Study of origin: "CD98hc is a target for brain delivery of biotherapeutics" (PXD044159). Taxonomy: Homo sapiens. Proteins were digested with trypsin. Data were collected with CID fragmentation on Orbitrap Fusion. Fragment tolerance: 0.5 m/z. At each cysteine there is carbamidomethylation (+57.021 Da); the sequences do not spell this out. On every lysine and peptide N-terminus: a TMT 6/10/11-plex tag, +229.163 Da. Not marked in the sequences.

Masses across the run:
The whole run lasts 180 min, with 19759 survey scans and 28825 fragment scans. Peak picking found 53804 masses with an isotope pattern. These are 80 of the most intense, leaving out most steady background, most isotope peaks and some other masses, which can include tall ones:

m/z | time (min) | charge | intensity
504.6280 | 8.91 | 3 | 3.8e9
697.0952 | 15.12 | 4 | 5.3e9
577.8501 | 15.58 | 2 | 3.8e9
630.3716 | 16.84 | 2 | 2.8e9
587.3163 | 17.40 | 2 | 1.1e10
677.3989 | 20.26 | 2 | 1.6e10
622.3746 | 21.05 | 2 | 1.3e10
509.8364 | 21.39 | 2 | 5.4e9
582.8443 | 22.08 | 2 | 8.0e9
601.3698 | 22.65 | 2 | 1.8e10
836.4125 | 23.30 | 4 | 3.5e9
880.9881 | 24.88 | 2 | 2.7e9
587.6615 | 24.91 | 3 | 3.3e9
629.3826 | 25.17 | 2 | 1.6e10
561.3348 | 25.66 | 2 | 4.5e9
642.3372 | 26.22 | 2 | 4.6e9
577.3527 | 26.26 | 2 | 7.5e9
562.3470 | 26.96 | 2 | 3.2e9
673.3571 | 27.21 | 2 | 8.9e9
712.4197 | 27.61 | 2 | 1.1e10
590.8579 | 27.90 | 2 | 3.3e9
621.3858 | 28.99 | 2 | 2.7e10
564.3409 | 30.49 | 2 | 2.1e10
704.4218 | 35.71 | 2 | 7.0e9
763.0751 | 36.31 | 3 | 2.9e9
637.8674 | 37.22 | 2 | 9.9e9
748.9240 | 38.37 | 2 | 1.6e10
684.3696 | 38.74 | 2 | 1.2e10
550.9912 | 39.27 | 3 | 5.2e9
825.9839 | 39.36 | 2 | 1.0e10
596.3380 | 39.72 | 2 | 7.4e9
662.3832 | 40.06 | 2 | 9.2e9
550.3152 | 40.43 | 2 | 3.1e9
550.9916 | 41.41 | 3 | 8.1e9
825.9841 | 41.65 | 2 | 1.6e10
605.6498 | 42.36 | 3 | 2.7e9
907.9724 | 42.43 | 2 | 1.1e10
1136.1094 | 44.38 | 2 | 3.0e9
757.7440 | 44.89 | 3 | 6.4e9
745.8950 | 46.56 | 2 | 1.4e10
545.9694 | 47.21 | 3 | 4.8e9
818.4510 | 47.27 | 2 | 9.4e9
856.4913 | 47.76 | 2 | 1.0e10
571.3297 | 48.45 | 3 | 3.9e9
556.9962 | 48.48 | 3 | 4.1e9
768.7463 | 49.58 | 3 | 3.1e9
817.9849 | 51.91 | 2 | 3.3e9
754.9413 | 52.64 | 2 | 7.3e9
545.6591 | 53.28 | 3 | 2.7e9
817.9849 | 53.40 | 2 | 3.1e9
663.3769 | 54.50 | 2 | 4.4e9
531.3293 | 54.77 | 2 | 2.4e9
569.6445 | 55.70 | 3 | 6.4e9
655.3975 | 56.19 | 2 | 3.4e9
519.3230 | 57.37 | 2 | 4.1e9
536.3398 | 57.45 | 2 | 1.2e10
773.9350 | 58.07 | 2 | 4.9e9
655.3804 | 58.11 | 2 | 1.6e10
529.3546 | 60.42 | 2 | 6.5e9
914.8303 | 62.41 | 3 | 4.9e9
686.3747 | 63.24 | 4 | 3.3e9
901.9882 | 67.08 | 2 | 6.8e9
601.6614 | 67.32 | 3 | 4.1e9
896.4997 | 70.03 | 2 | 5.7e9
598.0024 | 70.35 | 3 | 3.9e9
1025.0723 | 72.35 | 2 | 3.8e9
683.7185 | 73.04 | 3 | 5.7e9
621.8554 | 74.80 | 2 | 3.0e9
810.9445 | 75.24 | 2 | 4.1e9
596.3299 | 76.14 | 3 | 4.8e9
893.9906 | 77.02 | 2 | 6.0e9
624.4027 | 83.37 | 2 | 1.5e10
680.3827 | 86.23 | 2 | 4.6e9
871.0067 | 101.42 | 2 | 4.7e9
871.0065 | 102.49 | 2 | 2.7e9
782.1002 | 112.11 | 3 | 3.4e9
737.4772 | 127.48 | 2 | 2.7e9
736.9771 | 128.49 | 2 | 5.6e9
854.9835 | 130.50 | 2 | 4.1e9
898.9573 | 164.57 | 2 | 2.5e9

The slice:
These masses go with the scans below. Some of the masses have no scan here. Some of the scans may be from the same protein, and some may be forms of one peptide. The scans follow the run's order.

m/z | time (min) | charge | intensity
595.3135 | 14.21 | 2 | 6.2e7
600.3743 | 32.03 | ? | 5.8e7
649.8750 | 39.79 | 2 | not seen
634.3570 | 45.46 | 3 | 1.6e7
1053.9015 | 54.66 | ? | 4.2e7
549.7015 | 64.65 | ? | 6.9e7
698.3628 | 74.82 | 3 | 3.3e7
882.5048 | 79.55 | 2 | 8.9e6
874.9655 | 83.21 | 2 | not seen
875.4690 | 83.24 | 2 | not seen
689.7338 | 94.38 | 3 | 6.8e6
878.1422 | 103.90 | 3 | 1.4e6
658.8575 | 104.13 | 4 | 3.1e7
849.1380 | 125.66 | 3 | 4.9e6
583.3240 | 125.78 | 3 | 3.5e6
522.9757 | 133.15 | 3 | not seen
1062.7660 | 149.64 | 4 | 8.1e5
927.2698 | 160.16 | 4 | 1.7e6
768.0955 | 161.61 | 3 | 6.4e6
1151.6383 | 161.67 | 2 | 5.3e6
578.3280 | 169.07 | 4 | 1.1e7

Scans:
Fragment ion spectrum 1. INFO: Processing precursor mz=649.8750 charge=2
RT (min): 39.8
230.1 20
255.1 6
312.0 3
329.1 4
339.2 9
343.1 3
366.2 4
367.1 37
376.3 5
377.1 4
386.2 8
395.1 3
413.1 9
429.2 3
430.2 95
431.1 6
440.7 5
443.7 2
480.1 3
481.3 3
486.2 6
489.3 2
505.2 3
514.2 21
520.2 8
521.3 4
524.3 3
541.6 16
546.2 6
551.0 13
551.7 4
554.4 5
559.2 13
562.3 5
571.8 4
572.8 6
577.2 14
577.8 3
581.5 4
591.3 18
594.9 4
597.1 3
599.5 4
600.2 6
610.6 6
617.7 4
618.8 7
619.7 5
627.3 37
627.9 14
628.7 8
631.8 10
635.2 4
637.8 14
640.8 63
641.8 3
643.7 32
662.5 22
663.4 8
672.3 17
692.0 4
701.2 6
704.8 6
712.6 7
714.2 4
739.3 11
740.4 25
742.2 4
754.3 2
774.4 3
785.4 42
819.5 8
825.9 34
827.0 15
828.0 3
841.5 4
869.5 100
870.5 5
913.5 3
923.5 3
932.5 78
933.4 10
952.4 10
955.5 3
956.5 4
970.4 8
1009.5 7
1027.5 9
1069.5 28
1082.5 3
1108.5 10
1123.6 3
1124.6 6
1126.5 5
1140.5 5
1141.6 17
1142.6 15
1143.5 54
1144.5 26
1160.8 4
Potential peptides:
1) HFLIETGPR (99%)
Protein: Tensin-1 (TNS1, Q9HBL0)
Peak labels: 869.5 (b5), 430.2 (y4), 932.5 (y8), 640.8 (precursor-H2O(2+)), 785.4 (y7), 367.1 (b1), 627.3 (b3), 740.4 (b4), 514.2 (b2), 672.3 (y6), 559.2 (y5), 933.4 (y8 iso1), 413.1 (y4-NH3), 339.2 (a1), 1027.5 (b7), 970.4 (b6), 1009.5 (b7-H2O), 431.1 (y4 iso1), 1124.6 (b8), 255.1 (y2-NH3), 870.5 (b5 iso1), 329.1 (y3)

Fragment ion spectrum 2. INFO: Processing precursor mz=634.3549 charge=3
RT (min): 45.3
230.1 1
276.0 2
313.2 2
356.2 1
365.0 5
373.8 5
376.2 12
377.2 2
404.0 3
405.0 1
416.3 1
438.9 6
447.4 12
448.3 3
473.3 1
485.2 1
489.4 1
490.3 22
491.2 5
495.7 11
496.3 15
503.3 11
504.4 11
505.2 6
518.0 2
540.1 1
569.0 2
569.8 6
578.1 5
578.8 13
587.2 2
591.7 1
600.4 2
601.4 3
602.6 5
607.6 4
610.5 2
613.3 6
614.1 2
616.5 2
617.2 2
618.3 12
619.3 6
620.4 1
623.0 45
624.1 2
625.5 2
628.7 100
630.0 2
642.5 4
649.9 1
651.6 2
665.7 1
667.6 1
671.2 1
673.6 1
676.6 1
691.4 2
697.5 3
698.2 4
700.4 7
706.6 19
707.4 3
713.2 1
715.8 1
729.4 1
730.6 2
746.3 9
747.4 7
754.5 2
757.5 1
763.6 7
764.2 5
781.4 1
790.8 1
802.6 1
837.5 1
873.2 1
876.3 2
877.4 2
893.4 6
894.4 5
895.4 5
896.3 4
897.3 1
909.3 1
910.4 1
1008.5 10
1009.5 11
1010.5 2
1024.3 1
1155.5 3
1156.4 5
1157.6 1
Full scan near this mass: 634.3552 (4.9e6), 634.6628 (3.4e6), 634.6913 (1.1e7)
Potential peptides:
1) VSSPPPTIM(+15.99)QQNK (99%)
Protein: Tensin-1 (TNS1, Q9HBL0)
Peak labels: 628.7 (precursor-H2O(3+)), 490.3 (y2), 706.6 (b11(2+)), 376.2 (y1), 447.4 (y5(2+)), 618.3 (y3), 503.3 (b3), 495.7 (b8-H2O(2+) or y6-NH3(2+)), 1008.5 (b8), 746.3 (y4), 893.4 (y5), 619.3 (y3 iso1), 373.8 (y4(2+)), 895.4 (b7), 491.2 (y2 iso1), 896.3 (b7 iso1), 1155.5 (b9), 601.4 (y3-NH3), 877.4 (b7-H2O), 377.2 (y1 iso1)

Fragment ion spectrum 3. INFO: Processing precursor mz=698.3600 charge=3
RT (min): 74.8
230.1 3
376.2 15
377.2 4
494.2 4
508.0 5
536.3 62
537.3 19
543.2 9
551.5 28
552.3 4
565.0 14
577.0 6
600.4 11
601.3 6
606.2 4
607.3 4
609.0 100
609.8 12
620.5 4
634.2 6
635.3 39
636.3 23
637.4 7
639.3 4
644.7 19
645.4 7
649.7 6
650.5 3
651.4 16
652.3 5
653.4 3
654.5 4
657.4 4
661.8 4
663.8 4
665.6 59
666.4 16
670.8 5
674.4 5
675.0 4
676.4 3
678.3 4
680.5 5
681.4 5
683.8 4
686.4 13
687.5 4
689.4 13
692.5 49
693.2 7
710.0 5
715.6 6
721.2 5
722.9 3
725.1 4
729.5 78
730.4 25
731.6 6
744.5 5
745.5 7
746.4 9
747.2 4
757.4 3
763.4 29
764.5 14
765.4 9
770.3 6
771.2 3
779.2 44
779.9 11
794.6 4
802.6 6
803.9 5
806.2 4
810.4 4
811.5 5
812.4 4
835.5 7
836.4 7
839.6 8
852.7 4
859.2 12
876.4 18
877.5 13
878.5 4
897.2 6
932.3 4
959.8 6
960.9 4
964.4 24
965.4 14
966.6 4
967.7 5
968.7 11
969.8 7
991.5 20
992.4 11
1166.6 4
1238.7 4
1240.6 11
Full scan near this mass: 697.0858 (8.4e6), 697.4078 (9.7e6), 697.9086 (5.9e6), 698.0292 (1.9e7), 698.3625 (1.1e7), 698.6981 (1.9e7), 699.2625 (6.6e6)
Potential peptides:
1) MFVNNEHDLQVCK at M+1 (65%)
2) MFVNN(+0.98)EHDLQVCK (10%)
3) MFVN(+0.98)NEHDLQVCK (10%)
Protein: AP2-associated protein kinase 1 (AAK1, Q2M2I8)
Peak labels for the first candidate: 609.0 (b8(2+)), 729.5 (b10(2+)), 536.3 (y2), 665.6 (b9(2+)), 779.2 (b11(2+)), 635.3 (y3), 763.4 (y4), 551.5 (b7(2+)), 964.4 (b6), 991.5 (y6), 537.3 (y2 iso1), 876.4 (y5), 376.2 (y1), 764.5 (y4 iso1), 565.0 (y7(2+)), 965.4 (b6 iso1), 686.4 (y9(2+)), 877.5 (y5 iso1), 859.2 (b12(2+)), 992.4 (y6 iso1), 746.4 (y4-NH3), 835.5 (b5), 607.3 (b3), 377.2 (y1 iso1), 747.2 (y4-NH3 iso1)

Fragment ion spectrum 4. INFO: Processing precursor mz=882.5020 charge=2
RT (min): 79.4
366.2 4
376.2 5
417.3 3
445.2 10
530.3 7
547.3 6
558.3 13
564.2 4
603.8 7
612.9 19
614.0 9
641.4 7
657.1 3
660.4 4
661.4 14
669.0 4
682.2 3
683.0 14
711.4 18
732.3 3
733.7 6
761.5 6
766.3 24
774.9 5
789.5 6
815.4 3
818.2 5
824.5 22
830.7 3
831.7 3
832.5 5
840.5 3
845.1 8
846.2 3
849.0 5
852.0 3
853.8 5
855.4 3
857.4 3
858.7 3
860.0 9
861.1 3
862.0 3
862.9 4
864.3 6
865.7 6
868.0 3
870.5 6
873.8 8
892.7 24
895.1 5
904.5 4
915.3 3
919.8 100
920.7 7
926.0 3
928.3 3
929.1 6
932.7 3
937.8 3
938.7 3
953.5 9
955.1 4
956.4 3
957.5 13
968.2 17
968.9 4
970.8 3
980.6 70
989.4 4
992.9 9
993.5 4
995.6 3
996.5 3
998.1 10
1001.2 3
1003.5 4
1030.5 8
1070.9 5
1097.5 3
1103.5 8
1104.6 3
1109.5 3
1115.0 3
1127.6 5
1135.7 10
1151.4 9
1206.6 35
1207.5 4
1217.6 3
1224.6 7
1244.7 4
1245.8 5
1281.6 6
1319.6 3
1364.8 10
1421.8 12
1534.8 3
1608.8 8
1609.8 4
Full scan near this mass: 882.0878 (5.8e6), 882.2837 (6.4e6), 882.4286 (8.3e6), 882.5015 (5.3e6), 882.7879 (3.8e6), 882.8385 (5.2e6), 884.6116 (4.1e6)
Potential peptides:
1) AGSLPNYATINGK (90%)
Protein: Tensin-1 (TNS1, Q9HBL0)
Peak labels: 1206.6 (y9), 558.3 (b4), 445.2 (b3), 873.8 (precursor-H2O(2+)), 547.3 (y3), 761.5 (y5), 832.5 (y6), 376.2 (y1), 1003.5 (b8), 660.4 (y4), 1207.5 (y9 iso1), 995.6 (y7), 1217.6 (b10), 815.4 (y6-NH3), 1319.6 (y10), 1109.5 (y8), 417.3 (a3)

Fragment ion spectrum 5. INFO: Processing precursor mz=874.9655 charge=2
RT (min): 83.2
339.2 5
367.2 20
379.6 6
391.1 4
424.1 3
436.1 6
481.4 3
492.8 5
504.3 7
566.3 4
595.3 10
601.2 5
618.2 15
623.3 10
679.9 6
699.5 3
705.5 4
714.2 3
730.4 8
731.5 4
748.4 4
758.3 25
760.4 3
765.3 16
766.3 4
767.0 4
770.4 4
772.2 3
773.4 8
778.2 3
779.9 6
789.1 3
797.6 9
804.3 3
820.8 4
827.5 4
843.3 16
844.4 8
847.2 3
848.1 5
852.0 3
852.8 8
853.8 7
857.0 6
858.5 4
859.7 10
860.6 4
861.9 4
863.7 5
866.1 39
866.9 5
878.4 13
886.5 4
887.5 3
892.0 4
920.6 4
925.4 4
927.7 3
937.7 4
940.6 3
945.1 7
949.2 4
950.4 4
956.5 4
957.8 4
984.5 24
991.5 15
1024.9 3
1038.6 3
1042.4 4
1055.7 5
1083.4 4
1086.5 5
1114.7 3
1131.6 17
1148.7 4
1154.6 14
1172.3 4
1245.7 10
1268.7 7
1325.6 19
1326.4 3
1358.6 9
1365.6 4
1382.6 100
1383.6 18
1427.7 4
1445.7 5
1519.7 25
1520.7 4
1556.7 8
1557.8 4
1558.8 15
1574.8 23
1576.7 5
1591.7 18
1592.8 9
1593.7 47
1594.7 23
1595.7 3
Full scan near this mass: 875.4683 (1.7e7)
Potential peptides:
1) HGGNYLLFNLSER (99%)
Protein: Tensin-1 (TNS1, Q9HBL0)
Peak labels: 1382.6 (y12), 866.1 (precursor-H2O(2+)), 758.3 (b5), 984.5 (b7), 1574.8 (b12), 367.2 (b1), 1325.6 (y11), 1383.6 (y12 iso1), 1131.6 (b8), 765.3 (y6), 618.2 (y5), 991.5 (y8), 1154.6 (y9), 878.4 (y7), 1245.7 (b9), 623.3 (b9(2+)), 595.3 (b4), 1358.6 (b10), 1556.7 (b12-H2O), 730.4 (a5), 1268.7 (y10), 504.3 (y4), 339.2 (a1), 1445.7 (b11), 1427.7 (b11-H2O), 391.1 (y3), 956.5 (a7), 1365.6 (y12-NH3), 766.3 (y6 iso1), 481.4 (b3), 1326.4 (y11 iso1), 424.1 (b2)

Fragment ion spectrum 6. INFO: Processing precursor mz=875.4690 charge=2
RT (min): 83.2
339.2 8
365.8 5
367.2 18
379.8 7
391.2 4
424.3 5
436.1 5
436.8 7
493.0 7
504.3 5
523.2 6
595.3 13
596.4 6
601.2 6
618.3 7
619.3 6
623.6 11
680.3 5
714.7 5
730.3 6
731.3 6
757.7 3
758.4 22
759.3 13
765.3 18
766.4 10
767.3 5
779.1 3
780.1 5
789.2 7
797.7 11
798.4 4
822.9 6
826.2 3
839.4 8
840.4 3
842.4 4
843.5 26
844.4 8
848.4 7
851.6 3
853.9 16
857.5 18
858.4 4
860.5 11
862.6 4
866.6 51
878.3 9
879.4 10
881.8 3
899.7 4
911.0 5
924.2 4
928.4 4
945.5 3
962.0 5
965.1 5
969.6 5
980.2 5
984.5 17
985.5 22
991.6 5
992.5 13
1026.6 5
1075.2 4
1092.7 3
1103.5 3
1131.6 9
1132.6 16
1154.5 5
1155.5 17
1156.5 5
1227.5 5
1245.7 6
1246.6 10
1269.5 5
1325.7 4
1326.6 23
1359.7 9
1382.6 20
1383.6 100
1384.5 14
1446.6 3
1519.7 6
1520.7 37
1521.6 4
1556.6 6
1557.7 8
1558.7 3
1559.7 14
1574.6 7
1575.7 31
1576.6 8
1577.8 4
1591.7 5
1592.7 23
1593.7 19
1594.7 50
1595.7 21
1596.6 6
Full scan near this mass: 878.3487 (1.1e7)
Against scan 5, the neutral mass is about 1.01 Da heavier. Recurring here: that scan's b1, b2, b4, b5, b7, b8, y3 and y4.
Potential peptides:
1) HGGNYLLFN(+0.98)LSER (60%)
2) HGGN(+0.98)YLLFNLSER (15%)
3) HGGNYLLFNLSER at M+1 (15%)
The extra dalton could be deamidation or an isotope peak.
Protein: Tensin-1 (TNS1, Q9HBL0)
Peak labels for the first candidate: 1383.6 (y12), 866.6 (precursor-H2O(2+)), 1575.7 (b12), 1326.6 (y11), 758.4 (b5), 367.2 (b1), 984.5 (b7), 1155.5 (y9), 1384.5 (y12 iso1), 595.3 (b4), 992.5 (y8), 759.3 (b5 iso1), 1246.6 (b9), 879.4 (y7), 1359.7 (b10), 1131.6 (b8), 1576.6 (b12 iso1), 1557.7 (b12-H2O), 339.2 (a1), 601.2 (y5-H2O), 730.3 (a5), 596.4 (b4 iso1), 1269.5 (y10), 504.3 (y4), 424.3 (b2), 1156.5 (y9 iso1), 391.2 (y3)

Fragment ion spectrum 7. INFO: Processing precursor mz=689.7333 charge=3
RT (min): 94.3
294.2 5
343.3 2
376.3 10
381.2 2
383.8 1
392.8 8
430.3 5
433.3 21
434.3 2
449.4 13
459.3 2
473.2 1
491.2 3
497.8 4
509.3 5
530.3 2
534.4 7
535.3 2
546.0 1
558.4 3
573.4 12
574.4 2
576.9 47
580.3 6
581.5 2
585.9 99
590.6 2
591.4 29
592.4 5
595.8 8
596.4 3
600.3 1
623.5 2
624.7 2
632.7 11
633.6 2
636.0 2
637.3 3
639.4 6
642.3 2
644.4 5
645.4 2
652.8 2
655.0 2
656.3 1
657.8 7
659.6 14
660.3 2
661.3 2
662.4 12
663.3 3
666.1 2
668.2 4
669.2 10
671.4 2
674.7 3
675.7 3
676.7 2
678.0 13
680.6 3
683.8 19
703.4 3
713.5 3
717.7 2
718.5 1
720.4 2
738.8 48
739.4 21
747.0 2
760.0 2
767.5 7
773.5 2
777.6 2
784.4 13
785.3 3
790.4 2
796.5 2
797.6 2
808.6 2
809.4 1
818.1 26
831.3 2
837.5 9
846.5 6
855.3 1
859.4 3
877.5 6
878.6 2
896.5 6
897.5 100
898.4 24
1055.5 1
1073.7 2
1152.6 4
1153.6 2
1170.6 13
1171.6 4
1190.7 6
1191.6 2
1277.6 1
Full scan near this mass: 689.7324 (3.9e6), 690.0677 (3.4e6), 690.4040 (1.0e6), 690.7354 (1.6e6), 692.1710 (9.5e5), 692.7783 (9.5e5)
Potential peptides:
1) LSPGEALPPVSQAGTGK (99%)
Protein: Tensin-2 (TNS2, Q63HR2)
Peak labels: 897.5 (b7), 585.9 (y10(2+)), 738.8 (b13(2+)), 576.9 (y10-H2O(2+)), 591.4 (y4), 818.1 (b15(2+)), 898.4 (b7 iso1), 433.3 (y2), 683.8 (precursor-H2O(3+)), 1170.6 (y10), 449.4 (b7(2+)), 678.0 (y12(2+)), 784.4 (b6), 573.4 (y4-H2O), 662.4 (y5), 376.3 (y1), 837.5 (b16-H2O(2+)), 392.8 (b6(2+)), 595.8 (b10(2+)), 534.4 (y3), 639.4 (b11(2+)), 1190.7 (b10), 846.5 (b16(2+)), 877.5 (y7), 644.4 (y5-H2O), 592.4 (y4 iso1), 509.3 (b3-H2O), 430.3 (b2), 497.8 (b8(2+)), 1171.6 (y10 iso1), 1152.6 (y10-H2O), 713.5 (b5), 785.3 (b6 iso1), 703.4 (b12(2+)), 663.3 (y5 iso1), 790.4 (y6), 535.3 (y3 iso1), 1191.6 (b10 iso1), 645.4 (y5-H2O iso1), 1153.6 (y10-H2O iso1), 434.3 (y2 iso1), 574.4 (y4-H2O iso1), 878.6 (y7 iso1)

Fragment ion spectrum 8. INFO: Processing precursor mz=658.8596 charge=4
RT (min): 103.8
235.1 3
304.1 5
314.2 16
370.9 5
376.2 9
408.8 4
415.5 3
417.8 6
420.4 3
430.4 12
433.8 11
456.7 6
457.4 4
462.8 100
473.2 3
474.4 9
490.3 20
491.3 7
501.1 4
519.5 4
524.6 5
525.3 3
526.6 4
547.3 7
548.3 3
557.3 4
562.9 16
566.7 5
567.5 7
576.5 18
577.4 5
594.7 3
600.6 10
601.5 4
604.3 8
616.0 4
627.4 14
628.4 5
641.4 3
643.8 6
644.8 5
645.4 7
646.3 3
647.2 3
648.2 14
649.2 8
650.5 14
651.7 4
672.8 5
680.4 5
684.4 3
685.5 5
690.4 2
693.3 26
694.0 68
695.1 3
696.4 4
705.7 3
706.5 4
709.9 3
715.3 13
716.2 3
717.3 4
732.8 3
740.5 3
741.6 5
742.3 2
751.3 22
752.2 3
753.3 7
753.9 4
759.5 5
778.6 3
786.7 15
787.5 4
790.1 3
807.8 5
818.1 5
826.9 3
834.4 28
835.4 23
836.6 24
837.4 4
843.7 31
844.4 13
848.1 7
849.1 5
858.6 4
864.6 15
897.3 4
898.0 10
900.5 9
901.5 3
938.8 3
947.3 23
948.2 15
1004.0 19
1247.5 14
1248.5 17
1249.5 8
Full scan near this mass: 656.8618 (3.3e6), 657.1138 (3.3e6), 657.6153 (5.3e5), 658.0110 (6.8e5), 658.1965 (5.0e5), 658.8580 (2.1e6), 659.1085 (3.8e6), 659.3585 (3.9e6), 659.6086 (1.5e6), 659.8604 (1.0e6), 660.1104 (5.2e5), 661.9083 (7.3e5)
Potential peptides:
1) AMDTWLNADPHNVVVLHNK (99%)
Protein: Tensin-1 (TNS1, Q9HBL0)
Peak labels: 462.8 (y10(3+)), 843.7 (y13(2+)), 834.4 (b5), 693.3 (y10(2+)), 751.3 (y11(2+)), 490.3 (y2), 1004.0 (b16(2+)), 576.5 (y8(2+)), 562.9 (y13(3+)), 314.2 (y3(2+)), 786.7 (y12(2+)), 627.4 (y3), 648.2 (b4), 1247.5 (b9), 715.3 (b17(3+)), 430.4 (y9(3+)), 600.6 (y14(3+)), 900.5 (y14(2+)), 474.4 (b6(2+)), 376.2 (y1), 491.3 (y2 iso1), 547.3 (b3), 628.4 (y3 iso1), 672.8 (b10(2+)), 548.3 (b3 iso1), 740.5 (y4), 473.2 (y2-NH3)

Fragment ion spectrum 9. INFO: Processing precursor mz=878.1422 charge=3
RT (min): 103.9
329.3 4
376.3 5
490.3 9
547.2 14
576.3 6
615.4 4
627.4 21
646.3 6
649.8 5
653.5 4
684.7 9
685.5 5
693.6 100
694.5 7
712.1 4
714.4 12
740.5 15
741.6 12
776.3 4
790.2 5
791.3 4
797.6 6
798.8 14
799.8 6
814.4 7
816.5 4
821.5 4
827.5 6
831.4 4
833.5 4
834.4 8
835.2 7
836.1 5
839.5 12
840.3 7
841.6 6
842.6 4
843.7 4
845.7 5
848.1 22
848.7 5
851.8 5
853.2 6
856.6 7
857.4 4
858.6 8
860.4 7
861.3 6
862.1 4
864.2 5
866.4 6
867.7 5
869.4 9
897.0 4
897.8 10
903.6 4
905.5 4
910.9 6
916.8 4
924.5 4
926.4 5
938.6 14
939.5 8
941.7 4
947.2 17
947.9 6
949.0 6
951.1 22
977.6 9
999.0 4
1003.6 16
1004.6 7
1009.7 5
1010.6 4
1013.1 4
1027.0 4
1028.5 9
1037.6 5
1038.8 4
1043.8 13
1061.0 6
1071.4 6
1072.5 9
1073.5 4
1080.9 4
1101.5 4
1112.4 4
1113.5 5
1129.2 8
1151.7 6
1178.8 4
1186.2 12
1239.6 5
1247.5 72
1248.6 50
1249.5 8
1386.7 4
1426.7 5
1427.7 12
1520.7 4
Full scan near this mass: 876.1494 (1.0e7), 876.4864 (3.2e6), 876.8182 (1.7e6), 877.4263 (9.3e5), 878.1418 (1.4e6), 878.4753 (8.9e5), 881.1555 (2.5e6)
The same neutral mass as scan 8, at another charge and at about the same time. Recurring here: scan 8's b5, b9, b16(2+), y1, y2, y3, y4 and y10(2+).
Potential peptides:
1) AMDTWLNADPHNVVVLHNK (99%)
Protein: Tensin-1 (TNS1, Q9HBL0)
Peak labels: 693.6 (y10(2+)), 1247.5 (b9), 1248.6 (b9 iso1), 848.1 (b13(2+)), 627.4 (y3), 947.2 (b15(2+)), 1003.6 (b16(2+)), 740.5 (y4), 547.2 (b3), 798.8 (b12(2+)), 938.6 (y6), 1043.8 (y16(2+)), 839.5 (y5), 897.8 (b14(2+)), 1072.5 (b17(2+)), 490.3 (y2), 834.4 (b5), 939.5 (y6 iso1), 840.3 (y5 iso1), 1151.7 (y8), 1037.6 (y7), 376.3 (y1), 1038.8 (y7 iso1), 821.5 (y5-H2O)

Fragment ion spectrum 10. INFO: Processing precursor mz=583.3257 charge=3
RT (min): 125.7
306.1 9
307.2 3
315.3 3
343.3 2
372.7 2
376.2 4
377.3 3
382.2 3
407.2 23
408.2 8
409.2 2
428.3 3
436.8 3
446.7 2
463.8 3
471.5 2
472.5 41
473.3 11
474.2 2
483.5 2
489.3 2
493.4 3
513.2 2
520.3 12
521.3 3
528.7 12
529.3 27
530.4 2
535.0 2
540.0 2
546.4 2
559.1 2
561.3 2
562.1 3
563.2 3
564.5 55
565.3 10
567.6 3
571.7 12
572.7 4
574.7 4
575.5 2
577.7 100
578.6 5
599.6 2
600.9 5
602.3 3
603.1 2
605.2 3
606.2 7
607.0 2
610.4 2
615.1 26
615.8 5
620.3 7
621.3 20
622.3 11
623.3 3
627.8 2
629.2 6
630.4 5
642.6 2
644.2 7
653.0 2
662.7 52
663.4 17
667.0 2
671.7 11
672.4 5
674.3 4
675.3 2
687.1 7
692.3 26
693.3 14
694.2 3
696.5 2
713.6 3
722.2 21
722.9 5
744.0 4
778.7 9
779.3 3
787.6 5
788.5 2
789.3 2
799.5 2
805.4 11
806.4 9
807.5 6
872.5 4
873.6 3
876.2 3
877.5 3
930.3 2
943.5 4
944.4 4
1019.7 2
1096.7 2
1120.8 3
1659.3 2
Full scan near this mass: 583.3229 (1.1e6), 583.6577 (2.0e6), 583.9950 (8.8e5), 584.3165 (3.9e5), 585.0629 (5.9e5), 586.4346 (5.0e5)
Potential peptides:
1) ISAGADQALATLTMR (99%)
Protein: Tensin-2 (TNS2, Q63HR2)
Peak labels: 577.7 (precursor-H2O(3+)), 564.5 (b10(2+)), 662.7 (b12-H2O(2+)), 472.5 (b8(2+)), 615.1 (b11(2+)), 692.3 (y6), 407.2 (y3), 722.2 (b13(2+)), 621.3 (y5), 693.3 (y6 iso1), 528.7 (b9(2+)), 520.3 (y4), 805.4 (y7), 671.7 (b12(2+)), 622.3 (y5 iso1), 306.1 (y2), 778.7 (b14-H2O(2+)), 408.2 (y3 iso1), 943.5 (b8), 674.3 (y6-H2O), 872.5 (b7), 521.3 (y4 iso1), 436.8 (b7(2+)), 343.3 (b1), 675.3 (y6-H2O iso1)

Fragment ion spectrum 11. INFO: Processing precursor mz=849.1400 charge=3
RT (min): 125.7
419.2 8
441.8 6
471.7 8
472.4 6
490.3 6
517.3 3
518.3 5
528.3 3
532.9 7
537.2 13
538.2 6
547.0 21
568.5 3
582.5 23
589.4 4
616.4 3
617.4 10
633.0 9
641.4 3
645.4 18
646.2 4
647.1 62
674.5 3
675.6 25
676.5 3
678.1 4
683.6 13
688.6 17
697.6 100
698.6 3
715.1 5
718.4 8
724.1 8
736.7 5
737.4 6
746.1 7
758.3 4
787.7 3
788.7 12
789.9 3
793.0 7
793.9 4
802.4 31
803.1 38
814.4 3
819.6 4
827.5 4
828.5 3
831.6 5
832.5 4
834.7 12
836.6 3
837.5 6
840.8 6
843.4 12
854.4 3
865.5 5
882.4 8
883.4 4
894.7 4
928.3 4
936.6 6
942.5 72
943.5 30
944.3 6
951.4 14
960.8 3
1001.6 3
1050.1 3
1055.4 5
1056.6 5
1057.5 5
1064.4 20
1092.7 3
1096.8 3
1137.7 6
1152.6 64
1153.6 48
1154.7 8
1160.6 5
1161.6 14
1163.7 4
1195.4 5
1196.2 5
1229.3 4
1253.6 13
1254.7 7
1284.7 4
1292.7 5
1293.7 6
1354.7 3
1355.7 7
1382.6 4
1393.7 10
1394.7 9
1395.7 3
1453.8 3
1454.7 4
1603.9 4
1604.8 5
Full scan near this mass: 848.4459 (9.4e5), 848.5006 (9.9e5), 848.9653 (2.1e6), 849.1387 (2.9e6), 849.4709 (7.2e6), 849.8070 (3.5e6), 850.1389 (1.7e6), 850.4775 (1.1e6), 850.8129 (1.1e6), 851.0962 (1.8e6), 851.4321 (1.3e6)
Potential peptides:
1) SRPSPQPLAETPIPSLPEFPR (99%)
Protein: Tensin-1 (TNS1, Q9HBL0)
Peak labels: 697.6 (b11(2+)), 942.5 (y8), 1152.6 (y10), 647.1 (b10(2+)), 1153.6 (y10 iso1), 802.4 (b13(2+)), 943.5 (y8 iso1), 582.5 (b9(2+)), 547.0 (b8(2+)), 1064.4 (b18(2+)), 645.4 (y5), 688.6 (b11-H2O(2+)), 951.4 (b16(2+)), 1253.6 (y11), 843.4 (precursor-H2O(3+)), 1393.7 (b11), 1394.7 (b11 iso1), 419.2 (y3), 882.4 (b6), 1254.7 (y11 iso1), 1137.7 (b19(2+)), 865.5 (b6-NH3), 1292.7 (b10), 1604.8 (b13 iso1), 1603.9 (b13), 1163.7 (b9), 758.3 (y6), 1382.6 (y12), 646.2 (y5 iso1), 883.4 (b6 iso1), 1092.7 (b8), 1453.8 (y13)

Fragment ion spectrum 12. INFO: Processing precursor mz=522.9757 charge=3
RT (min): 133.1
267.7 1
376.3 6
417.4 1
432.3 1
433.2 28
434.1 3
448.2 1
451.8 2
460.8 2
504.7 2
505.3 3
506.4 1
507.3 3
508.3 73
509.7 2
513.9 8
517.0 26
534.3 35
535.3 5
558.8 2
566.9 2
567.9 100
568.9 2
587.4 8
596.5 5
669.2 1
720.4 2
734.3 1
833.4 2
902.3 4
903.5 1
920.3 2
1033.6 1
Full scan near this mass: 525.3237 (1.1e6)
Potential peptides:
1) EDFVLSITGK (99%)
Protein: Nuclear factor 1 C-type (NFIC, P08651)
Peak labels: 567.9 (b8(2+)), 508.3 (b7-H2O(2+)), 534.3 (y3), 433.2 (y2), 587.4 (b9-H2O(2+)), 376.3 (y1), 535.3 (y3 iso1), 902.3 (b6-H2O), 434.1 (y2 iso1), 451.8 (b6-H2O(2+)), 558.8 (b8-H2O(2+)), 833.4 (b5), 720.4 (b4), 1033.6 (b7), 903.5 (b6-H2O iso1)

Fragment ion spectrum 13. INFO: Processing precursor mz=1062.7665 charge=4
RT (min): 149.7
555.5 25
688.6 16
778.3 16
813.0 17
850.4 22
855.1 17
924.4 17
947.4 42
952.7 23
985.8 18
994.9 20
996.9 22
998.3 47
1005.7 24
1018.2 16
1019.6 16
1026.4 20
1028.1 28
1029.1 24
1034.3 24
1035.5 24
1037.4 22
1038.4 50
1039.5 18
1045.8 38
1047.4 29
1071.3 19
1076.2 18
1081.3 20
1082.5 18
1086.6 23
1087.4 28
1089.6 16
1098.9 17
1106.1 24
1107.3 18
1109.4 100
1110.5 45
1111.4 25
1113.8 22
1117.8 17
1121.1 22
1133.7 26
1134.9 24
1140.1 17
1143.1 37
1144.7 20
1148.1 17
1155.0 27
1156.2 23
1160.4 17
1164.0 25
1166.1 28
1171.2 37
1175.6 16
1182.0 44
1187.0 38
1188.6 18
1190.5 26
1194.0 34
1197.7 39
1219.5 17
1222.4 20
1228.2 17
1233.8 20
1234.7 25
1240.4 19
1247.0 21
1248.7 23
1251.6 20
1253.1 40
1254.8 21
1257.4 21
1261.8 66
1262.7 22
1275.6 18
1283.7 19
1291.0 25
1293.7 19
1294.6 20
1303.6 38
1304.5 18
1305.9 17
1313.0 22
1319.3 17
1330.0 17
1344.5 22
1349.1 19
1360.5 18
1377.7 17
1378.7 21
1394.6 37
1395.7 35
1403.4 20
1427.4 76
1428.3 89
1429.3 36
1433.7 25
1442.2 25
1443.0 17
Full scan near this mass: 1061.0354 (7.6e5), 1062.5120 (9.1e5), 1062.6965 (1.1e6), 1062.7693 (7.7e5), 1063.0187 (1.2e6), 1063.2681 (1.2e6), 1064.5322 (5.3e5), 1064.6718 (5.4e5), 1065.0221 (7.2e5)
Potential peptides:
1) QSSASGYQAPSTPSFPVSPAYYPGLSSPATSPSPDSAAFR at M+1 (55%)
2) Q(+0.98)SSASGYQAPSTPSFPVSPAYYPGLSSPATSPSPDSAAFR (15%)
3) QSSASGYQ(+0.98)APSTPSFPVSPAYYPGLSSPATSPSPDSAAFR (5%)
The extra dalton could be deamidation or an isotope peak.
Protein: Tensin-1 (TNS1, Q9HBL0), if the peptide is right
Peak labels for the first candidate: 1109.4 (b9), 1427.4 (y28(2+)), 1261.8 (y25(2+)), 1038.4 (b8), 1110.5 (b9 iso1), 947.4 (y9), 1303.6 (y13), 1394.6 (b12), 1395.7 (b12 iso1), 1034.3 (y10), 850.4 (y8), 1378.7 (y27(2+)), 1275.6 (b11-H2O), 1039.5 (b8 iso1), 1304.5 (y13 iso1)

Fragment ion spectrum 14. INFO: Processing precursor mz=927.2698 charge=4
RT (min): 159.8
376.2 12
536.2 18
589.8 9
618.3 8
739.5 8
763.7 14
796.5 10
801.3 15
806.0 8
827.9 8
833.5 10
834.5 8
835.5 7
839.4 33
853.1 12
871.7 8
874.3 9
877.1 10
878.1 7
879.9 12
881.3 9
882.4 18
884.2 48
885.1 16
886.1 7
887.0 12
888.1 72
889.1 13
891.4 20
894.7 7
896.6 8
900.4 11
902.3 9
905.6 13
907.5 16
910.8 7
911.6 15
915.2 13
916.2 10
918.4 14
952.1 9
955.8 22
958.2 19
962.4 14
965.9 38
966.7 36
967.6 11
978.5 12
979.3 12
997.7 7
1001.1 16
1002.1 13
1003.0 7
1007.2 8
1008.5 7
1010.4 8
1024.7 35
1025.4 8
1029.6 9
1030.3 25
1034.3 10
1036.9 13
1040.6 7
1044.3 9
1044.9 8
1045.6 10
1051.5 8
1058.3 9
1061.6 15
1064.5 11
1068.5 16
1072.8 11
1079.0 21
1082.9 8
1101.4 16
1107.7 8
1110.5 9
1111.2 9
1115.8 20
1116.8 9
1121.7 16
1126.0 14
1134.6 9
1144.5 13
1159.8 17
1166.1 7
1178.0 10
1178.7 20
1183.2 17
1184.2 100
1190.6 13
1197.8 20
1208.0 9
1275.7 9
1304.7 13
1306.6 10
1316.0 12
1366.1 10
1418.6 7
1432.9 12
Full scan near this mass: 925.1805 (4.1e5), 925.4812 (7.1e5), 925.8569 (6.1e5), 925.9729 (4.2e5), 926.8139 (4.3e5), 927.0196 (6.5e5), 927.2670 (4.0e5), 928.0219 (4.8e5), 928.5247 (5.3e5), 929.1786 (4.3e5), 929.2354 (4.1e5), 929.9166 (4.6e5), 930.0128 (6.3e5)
Potential peptides:
1) LQFSEQVENIKPEIVSVTAACEELRK at M+1 (90%)
Protein: Protein diaphanous homolog 1 (DIAPH1, O60610)
Peak labels: 888.1 (b11(2+)), 965.9 (y15(2+)), 839.4 (y18(3+)), 1001.1 (b13(2+) or y22(3+)), 1061.6 (b7), 962.4 (b6), 1304.7 (b9), 1190.6 (b8), 376.2 (y1), 853.1 (y13(2+)), 1045.6 (y6-H2O), 1306.6 (y9), 1134.6 (y7), 618.3 (b3)

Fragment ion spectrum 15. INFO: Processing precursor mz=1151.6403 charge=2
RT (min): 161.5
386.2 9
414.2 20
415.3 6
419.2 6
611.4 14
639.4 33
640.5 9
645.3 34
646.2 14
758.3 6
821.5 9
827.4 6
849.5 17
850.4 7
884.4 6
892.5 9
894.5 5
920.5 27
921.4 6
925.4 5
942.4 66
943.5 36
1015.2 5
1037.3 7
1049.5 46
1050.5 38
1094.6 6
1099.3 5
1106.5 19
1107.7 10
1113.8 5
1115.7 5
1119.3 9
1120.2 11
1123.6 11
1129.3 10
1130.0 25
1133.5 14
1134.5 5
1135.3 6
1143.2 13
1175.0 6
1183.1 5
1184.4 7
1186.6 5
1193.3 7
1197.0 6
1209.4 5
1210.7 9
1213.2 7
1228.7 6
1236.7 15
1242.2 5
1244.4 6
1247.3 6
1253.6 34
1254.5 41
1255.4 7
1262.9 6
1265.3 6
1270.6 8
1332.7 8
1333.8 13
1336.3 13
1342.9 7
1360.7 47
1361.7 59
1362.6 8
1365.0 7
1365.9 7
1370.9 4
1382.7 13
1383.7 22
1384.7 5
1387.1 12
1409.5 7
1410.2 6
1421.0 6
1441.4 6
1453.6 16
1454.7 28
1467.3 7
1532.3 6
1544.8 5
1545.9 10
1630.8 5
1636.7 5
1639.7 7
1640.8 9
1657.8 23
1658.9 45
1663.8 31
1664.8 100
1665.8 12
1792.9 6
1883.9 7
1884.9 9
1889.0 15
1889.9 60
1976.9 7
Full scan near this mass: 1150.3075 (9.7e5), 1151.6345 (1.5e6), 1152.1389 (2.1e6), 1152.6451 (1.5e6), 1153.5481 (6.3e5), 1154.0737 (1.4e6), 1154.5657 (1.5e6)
Against scan 11, the neutral mass is about 243.13 Da lighter. The peaks in common include scan 11's y3, y5, y6, y8, y11, y12 and y13. Shifted by that mass: scan 11's b6 to 639.4 (b4 here), b8 to 849.5 (b6 here), b9 to 920.5 (b7 here), b10 to 1049.5 (b8 here), b13 to 1360.7 (b11 here).
Potential peptides:
1) PSPQPLAETPIPSLPEFPR (99%)
Protein: Tensin-1 (TNS1, Q9HBL0)
Peak labels: 942.4 (y8), 1360.7 (b11), 1049.5 (b8), 1050.5 (b8 iso1), 943.5 (y8 iso1), 1253.6 (y11), 645.3 (y5), 639.4 (b4), 1663.8 (y15), 920.5 (b7), 1657.8 (b14), 414.2 (b2), 849.5 (b6), 1453.6 (y13), 1889.0 (y17), 1133.5 (b9-NH3), 646.2 (y5 iso1), 611.4 (a4), 1382.7 (y12), 1640.8 (b14-NH3), 640.5 (b4 iso1), 386.2 (a2), 1884.9 (b16 iso1), 821.5 (a6), 892.5 (a7), 1332.7 (a11), 1883.9 (b16), 850.4 (b6 iso1), 419.2 (y3), 758.3 (y6), 827.4 (y7-H2O), 415.3 (b2 iso1), 921.4 (b7 iso1), 1544.8 (b13), 925.4 (y8-NH3)

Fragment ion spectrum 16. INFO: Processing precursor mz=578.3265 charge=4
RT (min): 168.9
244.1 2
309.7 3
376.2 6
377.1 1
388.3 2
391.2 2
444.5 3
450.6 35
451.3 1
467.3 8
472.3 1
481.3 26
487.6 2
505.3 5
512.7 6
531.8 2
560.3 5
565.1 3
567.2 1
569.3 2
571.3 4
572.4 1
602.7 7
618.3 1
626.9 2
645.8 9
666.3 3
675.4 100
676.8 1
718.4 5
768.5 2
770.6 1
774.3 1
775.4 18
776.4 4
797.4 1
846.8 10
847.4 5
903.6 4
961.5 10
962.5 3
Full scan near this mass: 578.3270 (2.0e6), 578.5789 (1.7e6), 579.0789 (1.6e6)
Potential peptides:
1) VLEFGWPDLHTPALEK (99%)
Protein: Tensin-1 (TNS1, Q9HBL0)
Peak labels: 675.4 (y10(2+)), 450.6 (y10(3+)), 481.3 (b6(2+)), 775.4 (b5), 846.8 (b13(2+)), 961.5 (b6), 376.2 (y1), 505.3 (y2), 560.3 (y8-H2O(2+)), 718.4 (b4), 903.6 (b14(2+)), 571.3 (b3), 776.4 (b5 iso1), 666.3 (y10-H2O(2+)), 962.5 (b6 iso1), 309.7 (y3(2+)), 569.3 (y8(2+)), 572.4 (b3 iso1), 377.1 (y1 iso1)

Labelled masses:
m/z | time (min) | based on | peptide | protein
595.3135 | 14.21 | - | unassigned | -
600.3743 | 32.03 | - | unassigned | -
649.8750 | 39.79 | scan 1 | HFLIETGPR | TNS1
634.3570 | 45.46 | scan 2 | VSSPPPTIM(+15.99)QQNK | TNS1
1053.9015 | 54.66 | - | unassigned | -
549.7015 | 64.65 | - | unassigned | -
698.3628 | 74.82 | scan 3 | MFVNNEHDLQVCK at M+1 (modification uncertain) | AAK1
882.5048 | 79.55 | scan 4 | AGSLPNYATINGK | TNS1
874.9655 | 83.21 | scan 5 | HGGNYLLFNLSER | TNS1
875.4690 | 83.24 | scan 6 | HGGNYLLFN(+0.98)LSER (uncertain) | TNS1
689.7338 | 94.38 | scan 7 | LSPGEALPPVSQAGTGK | TNS2
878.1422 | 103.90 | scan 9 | AMDTWLNADPHNVVVLHNK | TNS1
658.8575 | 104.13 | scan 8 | AMDTWLNADPHNVVVLHNK | TNS1
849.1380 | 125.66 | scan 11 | SRPSPQPLAETPIPSLPEFPR | TNS1
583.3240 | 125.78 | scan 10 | ISAGADQALATLTMR | TNS2
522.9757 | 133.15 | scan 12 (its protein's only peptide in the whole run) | EDFVLSITGK | NFIC (rests on one peptide)
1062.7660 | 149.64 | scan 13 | QSSASGYQAPSTPSFPVSPAYYPGLSSPATSPSPDSAAFR at M+1 (uncertain) | TNS1, if the peptide is right
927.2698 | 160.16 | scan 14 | LQFSEQVENIKPEIVSVTAACEELRK at M+1 | DIAPH1
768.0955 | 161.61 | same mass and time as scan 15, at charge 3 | PSPQPLAETPIPSLPEFPR | TNS1
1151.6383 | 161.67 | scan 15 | PSPQPLAETPIPSLPEFPR | TNS1
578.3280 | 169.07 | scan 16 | VLEFGWPDLHTPALEK | TNS1

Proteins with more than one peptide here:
- Scans 1, 2, 4, 5, 6, 8, 9, 11, 15 and 16: 8 peptides of Tensin-1 (TNS1, Q9HBL0). These scans cover residues 176-188, 199-214, 221-239, 803-823, 1502-1514, 1607-1619 and 1630-1638 of its 1839 residues. Scan 13 may belong here too.
- Scans 7 and 10: 2 peptides of Tensin-2 (TNS2, Q63HR2). These scans cover residues 251-265 and 940-956 of its 1409 residues.